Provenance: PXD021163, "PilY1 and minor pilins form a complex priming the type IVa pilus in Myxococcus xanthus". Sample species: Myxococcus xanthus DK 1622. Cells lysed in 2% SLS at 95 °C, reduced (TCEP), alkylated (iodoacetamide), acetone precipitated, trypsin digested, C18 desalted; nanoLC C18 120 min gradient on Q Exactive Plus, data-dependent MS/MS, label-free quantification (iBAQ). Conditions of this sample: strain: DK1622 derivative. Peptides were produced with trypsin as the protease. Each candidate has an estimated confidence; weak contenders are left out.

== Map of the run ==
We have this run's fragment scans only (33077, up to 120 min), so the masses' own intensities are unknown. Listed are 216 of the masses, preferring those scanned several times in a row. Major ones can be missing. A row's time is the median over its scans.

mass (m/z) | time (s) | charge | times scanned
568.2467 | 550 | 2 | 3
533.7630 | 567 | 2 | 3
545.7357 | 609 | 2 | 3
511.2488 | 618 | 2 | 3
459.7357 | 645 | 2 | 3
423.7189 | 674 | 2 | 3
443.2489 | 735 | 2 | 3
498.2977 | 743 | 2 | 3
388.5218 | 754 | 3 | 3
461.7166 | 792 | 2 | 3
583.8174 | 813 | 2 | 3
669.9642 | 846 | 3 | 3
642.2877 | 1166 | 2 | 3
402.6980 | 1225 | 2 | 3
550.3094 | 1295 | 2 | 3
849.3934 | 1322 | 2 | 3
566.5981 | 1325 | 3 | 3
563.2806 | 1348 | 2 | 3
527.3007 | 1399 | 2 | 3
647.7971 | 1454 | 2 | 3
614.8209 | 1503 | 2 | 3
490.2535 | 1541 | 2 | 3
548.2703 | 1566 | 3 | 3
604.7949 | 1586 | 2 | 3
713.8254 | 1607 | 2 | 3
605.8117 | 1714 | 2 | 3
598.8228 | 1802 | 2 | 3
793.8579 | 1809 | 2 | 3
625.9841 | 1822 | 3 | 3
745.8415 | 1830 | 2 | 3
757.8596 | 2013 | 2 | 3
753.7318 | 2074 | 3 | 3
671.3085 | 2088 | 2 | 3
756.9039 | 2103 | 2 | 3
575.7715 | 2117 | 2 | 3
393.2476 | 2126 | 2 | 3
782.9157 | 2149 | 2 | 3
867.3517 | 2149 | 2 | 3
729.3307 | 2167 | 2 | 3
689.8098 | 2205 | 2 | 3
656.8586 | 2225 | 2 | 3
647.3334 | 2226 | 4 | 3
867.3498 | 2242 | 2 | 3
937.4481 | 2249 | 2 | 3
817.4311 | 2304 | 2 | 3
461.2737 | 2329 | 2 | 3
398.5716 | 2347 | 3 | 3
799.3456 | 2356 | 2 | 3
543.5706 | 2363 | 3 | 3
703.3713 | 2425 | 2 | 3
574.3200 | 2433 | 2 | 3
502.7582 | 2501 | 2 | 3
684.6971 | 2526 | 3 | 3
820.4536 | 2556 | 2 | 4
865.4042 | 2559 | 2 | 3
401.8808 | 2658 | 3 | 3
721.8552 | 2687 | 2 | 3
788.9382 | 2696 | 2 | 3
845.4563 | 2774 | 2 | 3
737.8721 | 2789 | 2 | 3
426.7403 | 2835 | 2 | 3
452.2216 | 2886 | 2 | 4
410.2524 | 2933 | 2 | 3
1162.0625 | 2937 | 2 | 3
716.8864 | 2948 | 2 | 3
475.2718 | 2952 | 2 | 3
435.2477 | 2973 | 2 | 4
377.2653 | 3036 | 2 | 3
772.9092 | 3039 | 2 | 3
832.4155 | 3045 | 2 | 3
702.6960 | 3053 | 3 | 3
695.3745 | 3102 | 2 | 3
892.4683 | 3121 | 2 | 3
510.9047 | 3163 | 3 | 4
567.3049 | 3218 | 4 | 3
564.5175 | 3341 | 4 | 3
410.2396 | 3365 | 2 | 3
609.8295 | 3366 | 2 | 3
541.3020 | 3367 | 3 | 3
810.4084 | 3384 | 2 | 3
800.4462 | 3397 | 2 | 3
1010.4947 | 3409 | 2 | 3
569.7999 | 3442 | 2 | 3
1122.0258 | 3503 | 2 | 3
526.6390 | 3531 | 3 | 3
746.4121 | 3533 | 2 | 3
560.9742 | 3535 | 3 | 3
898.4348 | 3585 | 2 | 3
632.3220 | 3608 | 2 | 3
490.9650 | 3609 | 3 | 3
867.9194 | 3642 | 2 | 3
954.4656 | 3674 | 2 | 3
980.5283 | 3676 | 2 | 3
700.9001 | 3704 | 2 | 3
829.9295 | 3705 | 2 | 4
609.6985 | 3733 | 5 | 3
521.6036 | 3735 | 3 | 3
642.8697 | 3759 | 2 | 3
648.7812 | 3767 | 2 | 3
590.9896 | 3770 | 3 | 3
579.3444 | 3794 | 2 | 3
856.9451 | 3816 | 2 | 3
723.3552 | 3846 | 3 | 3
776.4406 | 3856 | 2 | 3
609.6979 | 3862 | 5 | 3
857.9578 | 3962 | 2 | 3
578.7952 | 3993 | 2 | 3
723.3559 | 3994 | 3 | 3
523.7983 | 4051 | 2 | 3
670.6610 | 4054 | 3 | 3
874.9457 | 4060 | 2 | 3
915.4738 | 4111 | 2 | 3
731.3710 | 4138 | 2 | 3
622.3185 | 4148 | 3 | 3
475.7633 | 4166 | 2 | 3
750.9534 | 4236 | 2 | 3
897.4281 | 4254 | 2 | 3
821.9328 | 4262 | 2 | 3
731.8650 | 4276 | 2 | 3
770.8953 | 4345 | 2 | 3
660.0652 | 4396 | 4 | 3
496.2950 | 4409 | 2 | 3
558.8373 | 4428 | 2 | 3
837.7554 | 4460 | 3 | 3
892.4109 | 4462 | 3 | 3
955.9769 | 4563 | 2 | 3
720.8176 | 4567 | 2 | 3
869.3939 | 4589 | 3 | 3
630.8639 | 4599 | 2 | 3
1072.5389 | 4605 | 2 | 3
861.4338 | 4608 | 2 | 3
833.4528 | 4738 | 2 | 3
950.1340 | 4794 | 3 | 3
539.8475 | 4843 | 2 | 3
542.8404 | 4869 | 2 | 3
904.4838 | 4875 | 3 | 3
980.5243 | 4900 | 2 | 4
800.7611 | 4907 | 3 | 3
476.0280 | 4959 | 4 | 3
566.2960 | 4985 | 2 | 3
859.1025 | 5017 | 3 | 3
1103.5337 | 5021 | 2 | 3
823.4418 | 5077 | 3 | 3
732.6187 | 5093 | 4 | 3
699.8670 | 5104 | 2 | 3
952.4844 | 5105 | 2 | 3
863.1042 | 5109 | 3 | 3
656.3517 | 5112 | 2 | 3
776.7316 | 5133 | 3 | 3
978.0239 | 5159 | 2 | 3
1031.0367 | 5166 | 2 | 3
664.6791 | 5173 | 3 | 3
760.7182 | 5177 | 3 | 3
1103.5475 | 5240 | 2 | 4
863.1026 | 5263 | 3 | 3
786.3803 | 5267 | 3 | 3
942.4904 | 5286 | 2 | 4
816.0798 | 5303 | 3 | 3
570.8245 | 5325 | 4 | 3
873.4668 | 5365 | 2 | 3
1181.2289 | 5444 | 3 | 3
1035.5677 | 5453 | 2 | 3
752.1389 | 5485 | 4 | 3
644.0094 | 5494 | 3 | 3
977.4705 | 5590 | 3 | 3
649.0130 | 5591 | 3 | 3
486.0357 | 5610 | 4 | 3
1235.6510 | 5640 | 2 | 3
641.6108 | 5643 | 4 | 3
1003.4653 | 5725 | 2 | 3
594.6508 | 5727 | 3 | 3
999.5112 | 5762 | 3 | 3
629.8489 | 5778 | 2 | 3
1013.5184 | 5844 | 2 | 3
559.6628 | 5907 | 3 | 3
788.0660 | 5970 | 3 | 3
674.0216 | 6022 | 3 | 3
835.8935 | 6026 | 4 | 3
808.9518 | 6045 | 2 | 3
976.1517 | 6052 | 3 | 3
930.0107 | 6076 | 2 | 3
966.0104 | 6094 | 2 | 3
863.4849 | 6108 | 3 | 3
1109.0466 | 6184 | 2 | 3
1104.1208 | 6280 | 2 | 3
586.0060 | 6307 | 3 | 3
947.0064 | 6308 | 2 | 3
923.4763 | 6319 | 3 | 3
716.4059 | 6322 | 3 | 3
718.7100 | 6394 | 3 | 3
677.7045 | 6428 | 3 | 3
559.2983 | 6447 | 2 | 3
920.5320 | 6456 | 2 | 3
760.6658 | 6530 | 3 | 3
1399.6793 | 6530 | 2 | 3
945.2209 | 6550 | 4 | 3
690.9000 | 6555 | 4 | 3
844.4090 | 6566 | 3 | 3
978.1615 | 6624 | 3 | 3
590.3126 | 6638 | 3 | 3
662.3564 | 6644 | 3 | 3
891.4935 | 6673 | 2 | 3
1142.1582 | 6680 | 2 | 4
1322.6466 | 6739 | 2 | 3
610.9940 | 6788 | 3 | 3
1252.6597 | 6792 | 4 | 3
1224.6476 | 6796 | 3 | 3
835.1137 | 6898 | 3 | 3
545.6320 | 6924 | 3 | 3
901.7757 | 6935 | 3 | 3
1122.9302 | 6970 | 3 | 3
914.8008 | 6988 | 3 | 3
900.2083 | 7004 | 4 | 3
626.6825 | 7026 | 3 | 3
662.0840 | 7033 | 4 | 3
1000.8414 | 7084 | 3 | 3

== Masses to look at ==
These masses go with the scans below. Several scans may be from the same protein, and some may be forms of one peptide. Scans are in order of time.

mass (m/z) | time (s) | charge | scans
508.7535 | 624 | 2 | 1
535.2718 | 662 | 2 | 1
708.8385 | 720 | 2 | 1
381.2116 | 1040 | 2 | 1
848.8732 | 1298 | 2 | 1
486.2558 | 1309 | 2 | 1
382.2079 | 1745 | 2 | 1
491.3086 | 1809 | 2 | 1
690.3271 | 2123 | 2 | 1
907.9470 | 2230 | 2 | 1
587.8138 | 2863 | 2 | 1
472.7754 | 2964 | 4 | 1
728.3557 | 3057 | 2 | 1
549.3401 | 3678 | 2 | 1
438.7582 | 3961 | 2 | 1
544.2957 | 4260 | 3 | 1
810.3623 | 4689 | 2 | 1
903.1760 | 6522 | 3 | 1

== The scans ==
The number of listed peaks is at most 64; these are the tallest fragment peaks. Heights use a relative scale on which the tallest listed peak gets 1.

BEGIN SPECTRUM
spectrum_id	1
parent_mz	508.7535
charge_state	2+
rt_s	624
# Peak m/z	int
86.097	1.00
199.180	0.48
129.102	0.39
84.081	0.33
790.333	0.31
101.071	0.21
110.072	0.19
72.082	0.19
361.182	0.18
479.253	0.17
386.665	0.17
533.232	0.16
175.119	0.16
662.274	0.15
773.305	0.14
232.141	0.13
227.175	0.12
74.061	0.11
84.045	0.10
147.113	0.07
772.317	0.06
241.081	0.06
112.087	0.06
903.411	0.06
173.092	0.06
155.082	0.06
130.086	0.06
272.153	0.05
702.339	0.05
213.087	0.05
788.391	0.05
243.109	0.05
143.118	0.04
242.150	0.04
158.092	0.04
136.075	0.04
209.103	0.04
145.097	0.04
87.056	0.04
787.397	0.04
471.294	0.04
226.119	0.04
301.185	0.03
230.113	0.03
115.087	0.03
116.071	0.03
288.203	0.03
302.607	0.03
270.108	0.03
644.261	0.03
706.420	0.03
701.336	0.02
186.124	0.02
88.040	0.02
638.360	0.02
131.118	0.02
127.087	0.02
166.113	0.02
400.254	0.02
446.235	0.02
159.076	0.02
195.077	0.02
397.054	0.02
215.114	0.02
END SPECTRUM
Possible identities: {"IIQEGDEGR": "confident"}
From: Mechanosensitive ion channel/cyclic nucleotide-binding domain protein (MXAN_2799, Q1D8K7)
Labelled peaks: Imm-E-H2O (84.045); Imm-L/I (86.097); Imm-D (88.040); Imm-Q (101.071); Imm-R-NH3 (112.087); y(1)-NH3 (158.092); y(1) (175.119); a(2) (199.180); y(2)-NH3 (215.114); b(2) (227.175); y(2) (232.141); internal IQ (242.150); y(3) (361.182); y(7)-H2O++ (386.665); y(5) (533.232); y(6)-H2O (644.261); y(6) (662.274); y(7)-H2O (772.317); y(7)-NH3 (773.305); y(7) (790.333); y(8) (903.411)

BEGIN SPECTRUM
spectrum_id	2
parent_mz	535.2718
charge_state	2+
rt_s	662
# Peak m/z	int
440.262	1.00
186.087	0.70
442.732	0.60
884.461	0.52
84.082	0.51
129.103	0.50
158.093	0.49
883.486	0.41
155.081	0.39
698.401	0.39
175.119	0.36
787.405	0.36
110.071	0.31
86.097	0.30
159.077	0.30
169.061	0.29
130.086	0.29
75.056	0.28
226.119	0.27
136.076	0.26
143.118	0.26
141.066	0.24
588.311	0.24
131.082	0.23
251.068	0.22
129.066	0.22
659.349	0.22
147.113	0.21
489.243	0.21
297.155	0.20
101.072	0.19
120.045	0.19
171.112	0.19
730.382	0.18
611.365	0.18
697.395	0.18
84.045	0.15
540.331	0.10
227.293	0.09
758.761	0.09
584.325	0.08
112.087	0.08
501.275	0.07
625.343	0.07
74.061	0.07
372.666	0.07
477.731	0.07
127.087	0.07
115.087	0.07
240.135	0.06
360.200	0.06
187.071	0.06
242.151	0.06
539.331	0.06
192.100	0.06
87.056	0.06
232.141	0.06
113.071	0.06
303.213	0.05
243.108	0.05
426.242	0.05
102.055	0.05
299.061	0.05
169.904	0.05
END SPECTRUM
Possible identities: {"NAPGAAVEQGR": "confident"}
From: Tetratricopeptide repeat protein (MXAN_1423, Q1DCE3)
Labelled peaks: Imm-E-H2O (84.045); a(1) (87.056); Imm-Q (101.072); Imm-E (102.055); Imm-R-NH3 (112.087); a(2) (158.093); b(2)-NH3 (169.061); y(1) (175.119); b(2) (186.087); internal APG (226.119); y(2) (232.141); internal AAV (242.151); internal APGA (297.155); y(3) (360.200); y(9)++ (442.732); y(4) (489.243); y(5) (588.311); y(6) (659.349); y(7) (730.382); y(8) (787.405); y(9) (884.461)
Probably co-isolated: GQGQSAVPPAR, charge 2, m/z 534.28; its peaks: b(3) (243.108); y(4) (440.262); y(5) (539.331); y(7) (697.395)

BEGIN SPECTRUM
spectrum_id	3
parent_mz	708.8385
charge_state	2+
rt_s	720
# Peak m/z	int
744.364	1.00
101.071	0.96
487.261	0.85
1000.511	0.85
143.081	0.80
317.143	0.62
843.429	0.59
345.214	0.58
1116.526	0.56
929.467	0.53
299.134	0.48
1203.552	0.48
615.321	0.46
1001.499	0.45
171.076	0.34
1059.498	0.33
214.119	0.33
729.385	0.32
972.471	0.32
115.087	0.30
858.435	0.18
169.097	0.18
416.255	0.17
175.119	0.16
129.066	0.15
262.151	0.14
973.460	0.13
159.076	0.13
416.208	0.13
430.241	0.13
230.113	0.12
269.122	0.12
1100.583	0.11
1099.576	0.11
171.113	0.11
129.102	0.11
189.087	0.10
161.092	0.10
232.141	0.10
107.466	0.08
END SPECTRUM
Possible identities: {"AAASGSEVEQGPASR": "confident"}
From: Tetratricopeptide repeat protein (MXAN_1423, Q1DCE3)
Labelled peaks: Imm-Q (101.071); a(2) (115.087); b(2) (143.081); internal AS (159.076); internal PA (169.097); y(1) (175.119); b(3) (214.119); internal AAS (230.113); y(2) (262.151); y(4) (430.241); y(5) (487.261); y(6) (615.321); y(7) (744.364); y(8) (843.429); y(9) (972.471); y(10) (1059.498); y(11) (1116.526); y(12) (1203.552)

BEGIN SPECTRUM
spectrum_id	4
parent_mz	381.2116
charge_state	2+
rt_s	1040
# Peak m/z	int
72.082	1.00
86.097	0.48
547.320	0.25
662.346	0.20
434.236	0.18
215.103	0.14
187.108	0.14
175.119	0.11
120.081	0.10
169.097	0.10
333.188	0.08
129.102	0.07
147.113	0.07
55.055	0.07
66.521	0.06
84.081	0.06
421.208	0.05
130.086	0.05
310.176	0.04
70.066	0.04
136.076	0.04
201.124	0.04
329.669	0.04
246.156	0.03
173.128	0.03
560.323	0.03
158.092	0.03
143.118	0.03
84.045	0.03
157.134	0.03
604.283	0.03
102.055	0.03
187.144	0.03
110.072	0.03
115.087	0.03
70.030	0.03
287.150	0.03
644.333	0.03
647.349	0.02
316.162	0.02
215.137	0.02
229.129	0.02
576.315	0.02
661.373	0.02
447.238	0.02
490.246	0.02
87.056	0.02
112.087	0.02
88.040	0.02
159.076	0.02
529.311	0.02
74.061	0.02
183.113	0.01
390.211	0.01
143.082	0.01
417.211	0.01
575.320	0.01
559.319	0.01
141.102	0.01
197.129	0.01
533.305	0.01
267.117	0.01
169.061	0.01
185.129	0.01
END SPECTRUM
Possible identities: {"VDLTSAR": "confident"}
From: 2-oxo acid dehydrogenase acyltransferase catalytic domain protein (MXAN_3454, Q1D6S2)
Labelled peaks: Imm-V (72.082); Imm-T (74.061); Imm-L/I (86.097); Imm-D (88.040); Imm-R-NH3 (112.087); y(1)-NH3 (158.092); internal SA (159.076); y(1) (175.119); a(2) (187.108); b(2) (215.103); y(2)-NH3 (229.129); y(2) (246.156); b(3)-H2O (310.176); y(3)-NH3 (316.162); y(3) (333.188); y(4)-NH3 (417.211); y(4) (434.236); y(5)-H2O (529.311); y(5) (547.320); y(6)-H2O (644.333); y(6) (662.346)

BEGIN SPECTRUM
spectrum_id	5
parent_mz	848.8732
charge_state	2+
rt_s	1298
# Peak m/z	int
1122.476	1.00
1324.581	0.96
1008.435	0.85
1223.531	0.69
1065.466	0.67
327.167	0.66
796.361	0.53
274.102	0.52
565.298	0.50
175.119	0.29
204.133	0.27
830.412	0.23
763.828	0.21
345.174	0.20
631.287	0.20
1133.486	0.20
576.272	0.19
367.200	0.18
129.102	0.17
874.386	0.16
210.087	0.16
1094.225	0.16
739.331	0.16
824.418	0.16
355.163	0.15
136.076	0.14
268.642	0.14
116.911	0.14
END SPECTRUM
Possible identities: {"ESGVTTGGPDGYSAQDR": "confident"}
From: UPF0178 protein MXAN_5526 (MXAN_5526, Q1D104)
Labelled peaks: Imm-Y (136.076); y(1) (175.119); b(3) (274.102); internal SGVT (345.174); b(4)-H2O (355.163); y(5) (576.272); y(6) (739.331); y(7) (796.361); y(9) (1008.435); y(10) (1065.466); y(11) (1122.476); y(12) (1223.531); y(13) (1324.581)
Probably co-isolated: RMEVDQDSATPTYGK, charge 2, m/z 849.39; its peaks: y(2) (204.133); y(3) (367.200); y(5) (565.298); b(5) (631.287); y(8) (824.418); b(10) (1133.486)

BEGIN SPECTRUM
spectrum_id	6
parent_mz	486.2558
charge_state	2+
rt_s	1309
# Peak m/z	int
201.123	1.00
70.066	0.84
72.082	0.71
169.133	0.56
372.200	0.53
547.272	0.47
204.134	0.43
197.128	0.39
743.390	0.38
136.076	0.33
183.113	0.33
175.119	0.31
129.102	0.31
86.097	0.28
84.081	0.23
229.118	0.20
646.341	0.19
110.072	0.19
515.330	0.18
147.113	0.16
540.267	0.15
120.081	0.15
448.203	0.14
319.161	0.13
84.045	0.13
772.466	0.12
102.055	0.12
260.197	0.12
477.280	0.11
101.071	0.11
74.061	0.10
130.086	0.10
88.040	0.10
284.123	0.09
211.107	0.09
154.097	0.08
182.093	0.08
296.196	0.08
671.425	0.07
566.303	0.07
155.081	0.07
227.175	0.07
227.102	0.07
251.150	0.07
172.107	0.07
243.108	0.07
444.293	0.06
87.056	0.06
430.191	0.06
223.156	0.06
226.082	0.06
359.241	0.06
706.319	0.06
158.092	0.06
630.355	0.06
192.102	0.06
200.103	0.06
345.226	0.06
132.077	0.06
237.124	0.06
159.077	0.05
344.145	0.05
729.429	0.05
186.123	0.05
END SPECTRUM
Possible identities: {"EVPVVEDGK": "confident"}
From: 2-oxo acid dehydrogenase acyltransferase catalytic domain protein (MXAN_3454, Q1D6S2)
Labelled peaks: Imm-P (70.066); Imm-V (72.082); Imm-E-H2O (84.045); Imm-K-NH3 (84.081); Imm-D (88.040); a(1) (102.055); y(1)-H2O (129.102); y(1)-NH3 (130.086); y(1) (147.113); internal VP-CO (169.133); y(2)-H2O (186.123); internal VP (197.128); a(2) (201.123); y(2) (204.134); b(2)-H2O (211.107); b(2) (229.118); internal VPV (296.196); y(3) (319.161); internal VED (344.145); y(7)++ (372.200); y(4)-H2O (430.191); y(4) (448.203); internal PVVED (540.267); y(5) (547.272); y(6) (646.341); y(7) (743.390)

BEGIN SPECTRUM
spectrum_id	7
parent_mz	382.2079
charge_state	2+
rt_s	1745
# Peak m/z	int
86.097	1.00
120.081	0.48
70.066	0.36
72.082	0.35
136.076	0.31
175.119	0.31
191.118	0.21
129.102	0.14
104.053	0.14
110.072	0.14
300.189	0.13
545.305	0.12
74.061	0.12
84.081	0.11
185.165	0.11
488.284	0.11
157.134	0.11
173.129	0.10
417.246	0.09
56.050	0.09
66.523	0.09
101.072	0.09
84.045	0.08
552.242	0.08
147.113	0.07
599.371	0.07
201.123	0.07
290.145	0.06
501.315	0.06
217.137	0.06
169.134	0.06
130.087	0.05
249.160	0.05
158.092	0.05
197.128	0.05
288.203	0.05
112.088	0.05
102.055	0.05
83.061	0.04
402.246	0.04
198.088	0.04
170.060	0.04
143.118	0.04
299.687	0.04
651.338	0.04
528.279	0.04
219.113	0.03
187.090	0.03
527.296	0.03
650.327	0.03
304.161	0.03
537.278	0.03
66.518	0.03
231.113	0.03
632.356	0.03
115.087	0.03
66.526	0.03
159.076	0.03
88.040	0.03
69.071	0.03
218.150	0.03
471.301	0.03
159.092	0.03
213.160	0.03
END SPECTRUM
Possible identities: {"AFGELAR": "possible"}
From: Tetratricopeptide repeat protein (MXAN_1423, Q1DCE3), if the peptide is right
Labelled peaks: Imm-E-H2O (84.045); Imm-L/I (86.097); Imm-E (102.055); Imm-R-NH3 (112.088); Imm-F (120.081); y(1)-NH3 (158.092); y(1) (175.119); a(2) (191.118); b(2) (219.113); y(4) (488.284); y(5)-H2O (527.296); y(5)-NH3 (528.279); y(5) (545.305)

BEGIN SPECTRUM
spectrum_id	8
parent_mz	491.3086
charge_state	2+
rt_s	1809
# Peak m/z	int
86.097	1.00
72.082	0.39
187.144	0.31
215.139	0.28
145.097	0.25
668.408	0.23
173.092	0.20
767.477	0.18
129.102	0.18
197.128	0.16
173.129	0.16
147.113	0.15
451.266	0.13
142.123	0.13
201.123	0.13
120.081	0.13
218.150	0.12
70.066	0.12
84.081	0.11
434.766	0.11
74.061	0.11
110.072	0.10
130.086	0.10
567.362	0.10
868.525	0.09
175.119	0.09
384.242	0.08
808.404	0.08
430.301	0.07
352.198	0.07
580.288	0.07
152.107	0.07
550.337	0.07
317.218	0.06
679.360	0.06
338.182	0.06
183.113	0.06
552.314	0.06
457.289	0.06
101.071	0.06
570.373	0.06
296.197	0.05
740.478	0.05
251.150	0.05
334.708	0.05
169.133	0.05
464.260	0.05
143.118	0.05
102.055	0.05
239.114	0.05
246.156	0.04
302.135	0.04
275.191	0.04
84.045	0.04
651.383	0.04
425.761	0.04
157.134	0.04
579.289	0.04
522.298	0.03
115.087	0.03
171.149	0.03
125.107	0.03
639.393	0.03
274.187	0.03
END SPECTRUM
Possible identities: {"LTVTHLVAK": "confident"}
From: 2-oxo acid dehydrogenase acyltransferase catalytic domain protein (MXAN_3454, Q1D6S2)
Labelled peaks: Imm-V (72.082); Imm-T (74.061); Imm-K-NH3 (84.081); Imm-L/I (86.097); Imm-H (110.072); y(1)-H2O (129.102); y(1)-NH3 (130.086); y(1) (147.113); a(2) (187.144); b(2)-H2O (197.128); y(2)-NH3 (201.123); b(2) (215.139); y(2) (218.150); internal TH (239.114); internal HL (251.150); b(3)-H2O (296.197); y(3) (317.218); y(6)++ (334.708); internal VTH (338.182); internal THL (352.198); y(7)++ (384.242); y(8)-H2O++ (425.761); y(4) (430.301); y(8)++ (434.766); internal VTHL (451.266); y(5)-NH3 (550.337); b(5) (552.314); y(5) (567.362); y(6)-NH3 (651.383); y(6) (668.408); y(7) (767.477); y(8) (868.525)

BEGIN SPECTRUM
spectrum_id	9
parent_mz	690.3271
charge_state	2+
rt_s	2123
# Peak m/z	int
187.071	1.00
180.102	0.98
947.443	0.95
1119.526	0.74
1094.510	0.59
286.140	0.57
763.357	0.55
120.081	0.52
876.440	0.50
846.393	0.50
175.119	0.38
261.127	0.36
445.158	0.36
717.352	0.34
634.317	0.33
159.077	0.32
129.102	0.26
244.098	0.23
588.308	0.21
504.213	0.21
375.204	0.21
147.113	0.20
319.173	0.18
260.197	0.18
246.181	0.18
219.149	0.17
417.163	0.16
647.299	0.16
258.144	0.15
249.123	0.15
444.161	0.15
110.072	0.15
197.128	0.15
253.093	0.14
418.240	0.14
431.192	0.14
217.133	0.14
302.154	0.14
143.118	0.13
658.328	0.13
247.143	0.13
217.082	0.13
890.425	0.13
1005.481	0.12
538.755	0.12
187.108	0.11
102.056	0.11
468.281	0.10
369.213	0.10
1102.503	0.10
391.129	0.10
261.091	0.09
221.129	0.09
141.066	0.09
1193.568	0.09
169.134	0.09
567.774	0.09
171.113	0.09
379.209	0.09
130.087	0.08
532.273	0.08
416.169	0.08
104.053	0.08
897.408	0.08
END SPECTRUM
Possible identities: {"GEVFTEENVAER": "confident"}
From: UPF0178 protein MXAN_5526 (MXAN_5526, Q1D104)
Labelled peaks: Imm-E (102.056); Imm-F (120.081); a(2) (159.077); y(1) (175.119); b(2) (187.071); a(3) (258.144); b(3) (286.140); y(9)-H2O++ (538.755); y(5) (588.308); y(6) (717.352); y(7) (846.393); y(8) (947.443); y(9) (1094.510); y(10) (1193.568)
Probably co-isolated: LM(+15.99)NEIESEVSGR, charge 2, m/z 690.33; its peaks: b(2) (261.127); y(3) (319.173); y(4) (418.240); b(4) (504.213); y(6) (634.317); y(7) (763.357); y(8) (876.440); y(9) (1005.481); y(10) (1119.526)

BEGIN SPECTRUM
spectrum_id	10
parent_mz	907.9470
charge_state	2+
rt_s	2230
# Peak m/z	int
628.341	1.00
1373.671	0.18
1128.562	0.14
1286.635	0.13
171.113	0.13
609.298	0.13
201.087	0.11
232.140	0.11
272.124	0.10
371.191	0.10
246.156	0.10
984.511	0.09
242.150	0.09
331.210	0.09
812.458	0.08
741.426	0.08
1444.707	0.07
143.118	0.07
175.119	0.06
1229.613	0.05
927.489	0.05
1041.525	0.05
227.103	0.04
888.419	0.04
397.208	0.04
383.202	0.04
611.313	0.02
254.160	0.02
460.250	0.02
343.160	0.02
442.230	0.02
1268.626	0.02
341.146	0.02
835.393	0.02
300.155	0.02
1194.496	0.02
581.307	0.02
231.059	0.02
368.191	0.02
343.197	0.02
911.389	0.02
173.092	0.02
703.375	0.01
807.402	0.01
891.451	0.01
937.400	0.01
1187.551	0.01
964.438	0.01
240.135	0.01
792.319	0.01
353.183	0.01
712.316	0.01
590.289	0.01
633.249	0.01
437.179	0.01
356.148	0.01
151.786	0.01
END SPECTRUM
Possible identities: {"AVAEASGTSNDAIPAEVGR": "confident"}
From: Mechanosensitive ion channel/cyclic nucleotide-binding domain protein (MXAN_2799, Q1D8K7)
Labelled peaks: a(2) (143.118); b(2) (171.113); internal AE-CO (173.092); y(1) (175.119); internal AE (201.087); y(2) (232.140); b(3) (242.150); internal AEA (272.124); internal VAE (300.155); y(3) (331.210); a(4) (343.197); b(4)-H2O (353.183); b(4) (371.191); internal DAIP (397.208); b(5) (442.230); y(4) (460.250); y(6)-NH3 (611.313); y(6) (628.341); y(7) (741.426); y(8) (812.458); y(9) (927.489); y(10) (1041.525); y(11) (1128.562); b(13) (1187.551); y(12) (1229.613); y(13)-H2O (1268.626); y(13) (1286.635); y(14) (1373.671); y(15) (1444.707)

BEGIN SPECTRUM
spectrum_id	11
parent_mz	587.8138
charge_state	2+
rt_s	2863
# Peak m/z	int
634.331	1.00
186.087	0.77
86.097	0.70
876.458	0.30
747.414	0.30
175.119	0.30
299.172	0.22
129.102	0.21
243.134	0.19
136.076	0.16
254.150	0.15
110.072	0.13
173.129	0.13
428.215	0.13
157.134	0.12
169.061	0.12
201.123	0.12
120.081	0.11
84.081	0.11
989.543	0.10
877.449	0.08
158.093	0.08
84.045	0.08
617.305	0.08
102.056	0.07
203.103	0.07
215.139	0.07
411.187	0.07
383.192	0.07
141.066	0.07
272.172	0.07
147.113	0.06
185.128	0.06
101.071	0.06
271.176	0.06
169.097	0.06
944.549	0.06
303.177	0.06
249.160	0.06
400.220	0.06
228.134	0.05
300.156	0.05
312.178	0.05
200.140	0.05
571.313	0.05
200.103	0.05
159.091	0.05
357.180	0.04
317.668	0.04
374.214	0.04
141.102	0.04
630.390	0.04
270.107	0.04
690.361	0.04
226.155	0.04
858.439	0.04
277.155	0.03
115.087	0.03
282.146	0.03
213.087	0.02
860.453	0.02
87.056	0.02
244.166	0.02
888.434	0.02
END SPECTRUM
Possible identities: {"ANIEIPYAQR": "confident"}
From: Mechanosensitive ion channel/cyclic nucleotide-binding domain protein (MXAN_2799, Q1D8K7)
Labelled peaks: Imm-E-H2O (84.045); Imm-L/I (86.097); Imm-N (87.056); Imm-Q (101.071); Imm-E (102.056); Imm-Y (136.076); a(2) (158.093); b(2)-NH3 (169.061); y(1) (175.119); b(2) (186.087); internal AQ (200.103); internal NI-CO (200.140); internal IE-CO (215.139); internal NI (228.134); internal IE (243.134); a(3) (271.176); b(3)-NH3 (282.146); b(3) (299.172); y(2) (303.177); y(5)++ (317.668); y(3) (374.214); a(4) (400.220); b(4)-NH3 (411.187); b(4) (428.215); y(5)-NH3 (617.305); y(5) (634.331); y(6) (747.414); y(7) (876.458); y(8) (989.543)

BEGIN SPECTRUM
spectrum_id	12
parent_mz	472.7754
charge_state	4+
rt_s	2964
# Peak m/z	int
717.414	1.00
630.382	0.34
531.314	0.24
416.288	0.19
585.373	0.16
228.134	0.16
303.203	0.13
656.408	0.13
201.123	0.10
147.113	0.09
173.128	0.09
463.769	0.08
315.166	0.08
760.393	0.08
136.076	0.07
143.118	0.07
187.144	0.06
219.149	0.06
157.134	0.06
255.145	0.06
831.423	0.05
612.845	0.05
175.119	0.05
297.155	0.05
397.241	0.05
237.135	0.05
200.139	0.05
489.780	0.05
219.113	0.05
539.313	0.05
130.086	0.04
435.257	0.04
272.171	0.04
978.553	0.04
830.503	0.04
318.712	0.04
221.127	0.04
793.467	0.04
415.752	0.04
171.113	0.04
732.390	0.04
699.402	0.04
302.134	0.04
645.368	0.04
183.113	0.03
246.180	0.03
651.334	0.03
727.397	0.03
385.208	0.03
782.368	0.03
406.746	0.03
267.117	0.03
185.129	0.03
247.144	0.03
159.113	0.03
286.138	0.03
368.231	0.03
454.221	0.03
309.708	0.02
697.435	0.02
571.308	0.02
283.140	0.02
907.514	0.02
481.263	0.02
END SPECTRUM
Possible identities: {"VKVHTVFVANHALSLPR": "probable"}
From: UPF0178 protein MXAN_5526 (MXAN_5526, Q1D104)
Labelled peaks: y(1) (175.119); y(4)-NH3++ (228.134); y(2)-NH3 (255.145); y(2) (272.171); y(3)-NH3 (368.231); y(7)++ (397.241); y(9)-NH3++ (481.263); y(9)++ (489.780); y(10)++ (539.313); y(5) (585.373); y(11)++ (612.845); y(6) (656.408); y(7) (793.467); y(8) (907.514); y(9) (978.553)
Probably co-isolated: GGLSVDIGVK, charge 2, m/z 472.77; its peaks: y(1) (147.113); y(2) (246.180); y(3) (303.203); b(4) (315.166); y(4) (416.288); y(5) (531.314); y(6) (630.382); y(7) (717.414); y(8) (830.503)

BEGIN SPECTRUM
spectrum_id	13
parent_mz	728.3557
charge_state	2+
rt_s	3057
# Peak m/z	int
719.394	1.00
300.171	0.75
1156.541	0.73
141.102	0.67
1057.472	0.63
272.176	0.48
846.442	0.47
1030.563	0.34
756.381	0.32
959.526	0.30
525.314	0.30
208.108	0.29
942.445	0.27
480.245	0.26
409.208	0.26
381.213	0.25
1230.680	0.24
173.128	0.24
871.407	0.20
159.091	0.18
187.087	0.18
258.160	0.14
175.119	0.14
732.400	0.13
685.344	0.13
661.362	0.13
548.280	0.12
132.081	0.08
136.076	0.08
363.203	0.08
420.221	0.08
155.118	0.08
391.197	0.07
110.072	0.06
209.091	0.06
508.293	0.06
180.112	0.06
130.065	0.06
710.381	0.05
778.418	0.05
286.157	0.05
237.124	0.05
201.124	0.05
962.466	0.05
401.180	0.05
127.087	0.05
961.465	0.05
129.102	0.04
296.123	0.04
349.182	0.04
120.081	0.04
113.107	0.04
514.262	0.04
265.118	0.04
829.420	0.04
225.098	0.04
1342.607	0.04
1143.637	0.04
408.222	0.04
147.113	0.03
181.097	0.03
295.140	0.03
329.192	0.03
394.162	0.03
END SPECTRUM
Possible identities: {"IWVDADAC(+57.02)PGPVR": "confident"}
From: UPF0178 protein MXAN_5526 (MXAN_5526, Q1D104)
Labelled peaks: Imm-W (159.091); y(1) (175.119); a(2) (272.176); b(2) (300.171); internal WVD (401.180); y(5)-NH3 (508.293); b(4) (514.262); y(5) (525.314); y(6) (685.344); y(7) (756.381); y(8) (871.407); y(9) (942.445); y(10) (1057.472); y(11) (1156.541); y(12) (1342.607)
Probably co-isolated: QPSIAINAIQASSR, charge 2, m/z 728.40; its peaks: y(3) (349.182); y(4) (420.221); y(5) (548.280); y(6) (661.362); y(7) (732.400); y(8) (846.442); y(9) (959.526); y(10) (1030.563); y(12) (1230.680)

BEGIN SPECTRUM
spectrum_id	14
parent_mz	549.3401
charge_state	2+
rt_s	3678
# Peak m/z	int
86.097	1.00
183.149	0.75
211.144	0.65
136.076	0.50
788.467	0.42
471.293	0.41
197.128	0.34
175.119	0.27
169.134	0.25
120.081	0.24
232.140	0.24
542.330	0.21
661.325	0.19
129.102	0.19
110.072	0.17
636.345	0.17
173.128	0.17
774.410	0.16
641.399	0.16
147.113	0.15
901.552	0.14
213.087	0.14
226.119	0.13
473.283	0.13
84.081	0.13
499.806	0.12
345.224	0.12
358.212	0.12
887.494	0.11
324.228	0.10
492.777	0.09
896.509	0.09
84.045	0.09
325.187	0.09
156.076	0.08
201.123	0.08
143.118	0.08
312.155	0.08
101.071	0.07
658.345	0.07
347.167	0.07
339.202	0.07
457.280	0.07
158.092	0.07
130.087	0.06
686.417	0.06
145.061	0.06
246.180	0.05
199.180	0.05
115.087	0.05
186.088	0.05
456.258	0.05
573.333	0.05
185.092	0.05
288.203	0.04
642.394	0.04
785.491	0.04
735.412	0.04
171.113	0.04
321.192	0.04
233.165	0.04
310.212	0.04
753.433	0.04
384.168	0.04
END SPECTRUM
Possible identities: {"VPIFVAPGAVK": "confident"}
From: 2-oxo acid dehydrogenase acyltransferase catalytic domain protein (MXAN_3454, Q1D6S2)
Labelled peaks: Imm-K-NH3 (84.081); Imm-L/I (86.097); Imm-F (120.081); y(1)-H2O (129.102); y(1)-NH3 (130.087); y(1) (147.113); a(2) (169.134); b(2) (197.128); internal APG (226.119); y(2) (246.180); b(3) (310.212); internal VAPG (325.187); internal PIF (358.212); b(4) (457.280); y(5) (471.293); y(10)++ (499.806); y(6) (542.330); y(7) (641.399); y(8) (788.467); y(9) (901.552)

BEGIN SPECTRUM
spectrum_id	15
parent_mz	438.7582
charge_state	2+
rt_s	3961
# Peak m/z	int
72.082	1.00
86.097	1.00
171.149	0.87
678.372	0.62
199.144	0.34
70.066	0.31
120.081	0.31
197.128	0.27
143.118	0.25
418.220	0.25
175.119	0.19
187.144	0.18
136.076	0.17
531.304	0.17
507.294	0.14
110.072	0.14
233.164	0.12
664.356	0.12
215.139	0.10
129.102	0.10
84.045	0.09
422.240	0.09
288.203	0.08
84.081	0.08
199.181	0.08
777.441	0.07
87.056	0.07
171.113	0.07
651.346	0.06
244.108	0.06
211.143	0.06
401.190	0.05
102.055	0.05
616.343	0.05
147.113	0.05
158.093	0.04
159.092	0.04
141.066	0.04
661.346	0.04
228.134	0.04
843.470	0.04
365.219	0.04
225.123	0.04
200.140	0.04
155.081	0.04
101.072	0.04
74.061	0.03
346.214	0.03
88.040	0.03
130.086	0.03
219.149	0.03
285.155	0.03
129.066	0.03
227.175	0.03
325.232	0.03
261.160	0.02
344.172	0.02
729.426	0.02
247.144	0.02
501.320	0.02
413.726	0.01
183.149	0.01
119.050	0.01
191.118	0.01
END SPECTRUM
Possible identities: {"VVFIGWR": "confident"}
From: Mechanosensitive ion channel/cyclic nucleotide-binding domain protein (MXAN_2799, Q1D8K7)
Labelled peaks: Imm-V (72.082); Imm-L/I (86.097); Imm-F (120.081); internal IG-CO (143.118); y(1)-NH3 (158.093); Imm-W (159.092); internal IG (171.113); a(2) (171.149); y(1) (175.119); b(2) (199.144); internal VF-CO (219.149); internal FI-CO (233.164); internal GW (244.108); internal VF (247.144); internal FI (261.160); y(2)-NH3 (344.172); b(3) (346.214); y(3)-NH3 (401.190); y(3) (418.220); y(4) (531.304); y(5)-NH3 (661.346); y(5) (678.372); y(6) (777.441)

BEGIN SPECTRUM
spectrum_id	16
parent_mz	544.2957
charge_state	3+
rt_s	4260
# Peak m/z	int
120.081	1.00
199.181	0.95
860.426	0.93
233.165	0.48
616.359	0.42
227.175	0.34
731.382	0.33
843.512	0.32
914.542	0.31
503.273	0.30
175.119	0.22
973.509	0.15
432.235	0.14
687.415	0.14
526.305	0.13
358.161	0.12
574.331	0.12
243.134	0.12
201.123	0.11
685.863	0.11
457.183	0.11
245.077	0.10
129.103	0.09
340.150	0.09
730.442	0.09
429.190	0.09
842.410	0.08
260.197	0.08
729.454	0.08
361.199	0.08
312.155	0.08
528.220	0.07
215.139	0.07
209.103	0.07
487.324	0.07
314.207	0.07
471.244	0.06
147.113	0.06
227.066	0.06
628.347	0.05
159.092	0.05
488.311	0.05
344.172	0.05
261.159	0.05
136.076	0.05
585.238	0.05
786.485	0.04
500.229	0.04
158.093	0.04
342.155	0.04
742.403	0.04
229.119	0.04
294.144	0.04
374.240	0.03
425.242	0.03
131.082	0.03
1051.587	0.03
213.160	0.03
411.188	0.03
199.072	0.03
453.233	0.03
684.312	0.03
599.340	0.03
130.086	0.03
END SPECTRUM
Possible identities: {"FIDGFHAGVLANTLR": "confident"}
From: 2-oxo acid dehydrogenase acyltransferase catalytic domain protein (MXAN_3454, Q1D6S2)
Labelled peaks: Imm-F (120.081); y(1)-NH3 (158.093); y(1) (175.119); a(2) (233.165); b(2) (261.159); internal GFH (342.155); internal DGFH (457.183); y(10)++ (526.305); y(5) (574.331); y(12)++ (628.347); y(13)++ (685.863); y(6) (687.415); y(14)++ (742.403); y(7) (786.485); y(8) (843.512); y(9) (914.542)

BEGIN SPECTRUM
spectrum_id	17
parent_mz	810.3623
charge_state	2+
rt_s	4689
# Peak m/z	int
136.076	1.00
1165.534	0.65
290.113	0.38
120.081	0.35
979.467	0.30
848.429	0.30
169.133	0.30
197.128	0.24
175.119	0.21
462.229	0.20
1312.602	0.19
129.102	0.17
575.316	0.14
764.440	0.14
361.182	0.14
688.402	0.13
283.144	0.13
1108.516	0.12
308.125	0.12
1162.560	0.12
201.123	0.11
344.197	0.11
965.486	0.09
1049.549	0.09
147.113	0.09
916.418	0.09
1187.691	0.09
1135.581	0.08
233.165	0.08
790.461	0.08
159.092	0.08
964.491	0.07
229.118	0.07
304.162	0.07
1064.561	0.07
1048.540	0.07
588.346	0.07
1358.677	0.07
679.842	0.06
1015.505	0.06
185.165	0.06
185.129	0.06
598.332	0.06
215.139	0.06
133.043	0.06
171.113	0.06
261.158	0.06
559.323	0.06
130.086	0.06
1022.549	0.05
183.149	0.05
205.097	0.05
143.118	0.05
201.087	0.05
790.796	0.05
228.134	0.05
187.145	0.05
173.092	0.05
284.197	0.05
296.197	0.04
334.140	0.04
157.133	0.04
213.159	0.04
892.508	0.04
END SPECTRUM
Possible identities: {"GSYFGEMC(+57.02)LLTGER": "confident"}
From: Mechanosensitive ion channel/cyclic nucleotide-binding domain protein (MXAN_2799, Q1D8K7)
Labelled peaks: Imm-F (120.081); Imm-C(cam) (133.043); Imm-Y (136.076); y(1) (175.119); internal LT-CO (187.145); internal LT-H2O (197.128); internal FG (205.097); internal LT (215.139); b(3)-H2O (290.113); y(2) (304.162); b(3) (308.125); internal FGE (334.140); y(3) (361.182); y(4) (462.229); y(5) (575.316); y(6) (688.402); y(7) (848.429); y(8) (979.467); y(9) (1108.516); y(10) (1165.534); y(11) (1312.602)

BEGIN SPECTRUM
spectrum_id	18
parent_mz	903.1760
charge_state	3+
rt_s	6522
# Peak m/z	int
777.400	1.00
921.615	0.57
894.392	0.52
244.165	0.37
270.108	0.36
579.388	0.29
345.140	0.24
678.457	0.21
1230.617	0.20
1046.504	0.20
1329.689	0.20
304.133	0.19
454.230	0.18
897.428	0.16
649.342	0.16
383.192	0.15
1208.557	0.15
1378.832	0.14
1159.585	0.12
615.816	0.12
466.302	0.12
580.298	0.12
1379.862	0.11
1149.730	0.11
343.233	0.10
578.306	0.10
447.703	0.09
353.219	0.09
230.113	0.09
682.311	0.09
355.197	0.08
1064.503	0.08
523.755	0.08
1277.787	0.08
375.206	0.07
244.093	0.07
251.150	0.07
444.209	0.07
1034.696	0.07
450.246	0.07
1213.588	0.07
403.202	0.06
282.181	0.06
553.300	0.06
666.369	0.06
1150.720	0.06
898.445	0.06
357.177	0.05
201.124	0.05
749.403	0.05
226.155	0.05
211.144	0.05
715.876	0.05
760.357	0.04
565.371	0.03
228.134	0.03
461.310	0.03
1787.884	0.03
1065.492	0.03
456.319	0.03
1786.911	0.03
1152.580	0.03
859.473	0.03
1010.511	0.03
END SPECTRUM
Possible identities: {"HIAQQAQPGDLAVTQDIPLAALLVPK": "confident"}
From: UPF0178 protein MXAN_5526 (MXAN_5526, Q1D104)
Labelled peaks: internal VT (201.124); internal IP (211.144); y(2)-H2O (226.155); internal TQ (230.113); internal QD (244.093); y(2) (244.165); b(2) (251.150); internal PGD (270.108); internal PLA (282.181); y(3) (343.233); internal TQD (345.140); internal PLAA (353.219); internal QDI (357.177); internal PGDL (383.192); internal VTQD (444.209); b(4) (450.246); internal QDIP (454.230); y(4) (456.319); y(9)++ (461.310); internal PLAAL (466.302); b(10)++ (523.755); internal PGDLAV (553.300); b(5) (578.306); internal PLAALL (579.388); b(11)++ (580.298); b(12)++ (615.816); b(6) (649.342); b(14)++ (715.876); a(7) (749.403); b(7) (777.400); y(9) (921.615); y(10) (1034.696); b(10) (1046.504); y(11) (1149.730); b(11) (1159.585); b(12)-NH3 (1213.588); b(12) (1230.617); y(12) (1277.787); b(13) (1329.689); y(13) (1378.832); b(17) (1786.911)

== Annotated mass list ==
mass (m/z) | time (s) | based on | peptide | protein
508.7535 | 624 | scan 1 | IIQEGDEGR | Mechanosensitive ion channel/cyclic nucleotide-binding domain protein (Q1D8K7)
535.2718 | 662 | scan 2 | NAPGAAVEQGR | Tetratricopeptide repeat protein (Q1DCE3)
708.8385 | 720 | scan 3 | AAASGSEVEQGPASR | Tetratricopeptide repeat protein (Q1DCE3)
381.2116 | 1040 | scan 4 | VDLTSAR | 2-oxo acid dehydrogenase acyltransferase catalytic domain protein (Q1D6S2)
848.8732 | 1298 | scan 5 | ESGVTTGGPDGYSAQDR | MXAN_5526
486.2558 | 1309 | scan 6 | EVPVVEDGK | 2-oxo acid dehydrogenase acyltransferase catalytic domain protein (Q1D6S2)
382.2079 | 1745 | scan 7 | AFGELAR (only a guess) | Tetratricopeptide repeat protein (Q1DCE3), if the peptide is right
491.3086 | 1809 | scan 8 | LTVTHLVAK | 2-oxo acid dehydrogenase acyltransferase catalytic domain protein (Q1D6S2)
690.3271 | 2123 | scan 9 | GEVFTEENVAER | MXAN_5526
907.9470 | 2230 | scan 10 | AVAEASGTSNDAIPAEVGR | Mechanosensitive ion channel/cyclic nucleotide-binding domain protein (Q1D8K7)
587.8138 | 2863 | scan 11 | ANIEIPYAQR | Mechanosensitive ion channel/cyclic nucleotide-binding domain protein (Q1D8K7)
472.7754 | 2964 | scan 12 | VKVHTVFVANHALSLPR | MXAN_5526
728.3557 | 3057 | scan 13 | IWVDADAC(+57.02)PGPVR | MXAN_5526
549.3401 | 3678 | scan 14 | VPIFVAPGAVK | 2-oxo acid dehydrogenase acyltransferase catalytic domain protein (Q1D6S2)
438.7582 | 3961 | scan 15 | VVFIGWR | Mechanosensitive ion channel/cyclic nucleotide-binding domain protein (Q1D8K7)
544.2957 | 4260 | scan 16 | FIDGFHAGVLANTLR | 2-oxo acid dehydrogenase acyltransferase catalytic domain protein (Q1D6S2)
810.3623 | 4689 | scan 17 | GSYFGEMC(+57.02)LLTGER | Mechanosensitive ion channel/cyclic nucleotide-binding domain protein (Q1D8K7)
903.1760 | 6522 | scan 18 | HIAQQAQPGDLAVTQDIPLAALLVPK | MXAN_5526

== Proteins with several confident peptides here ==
- Scans 1, 10, 11, 15 and 17: 5 peptides of Mechanosensitive ion channel/cyclic nucleotide-binding domain protein (MXAN_2799, Q1D8K7). These scans cover residues 211-217, 332-341, 395-403, 430-443 and 491-509 of its 525 residues.
- Scans 2 and 3: 2 peptides of Tetratricopeptide repeat protein (MXAN_1423, Q1DCE3). These scans cover residues 947-957 and 1075-1089 of its 1491 residues. Scan 7 may belong here too.
- Scans 4, 6, 8, 14 and 16: 5 peptides of 2-oxo acid dehydrogenase acyltransferase catalytic domain protein (MXAN_3454, Q1D6S2). These scans cover residues 57-65, 106-112, 212-231 and 248-262 of its 288 residues.
- Scans 5, 9, 12, 13 and 18: 5 peptides of UPF0178 protein MXAN_5526 (MXAN_5526, Q1D104). These scans cover residues 3-15, 25-41, 60-85, 94-105 and 117-133 of its 153 residues.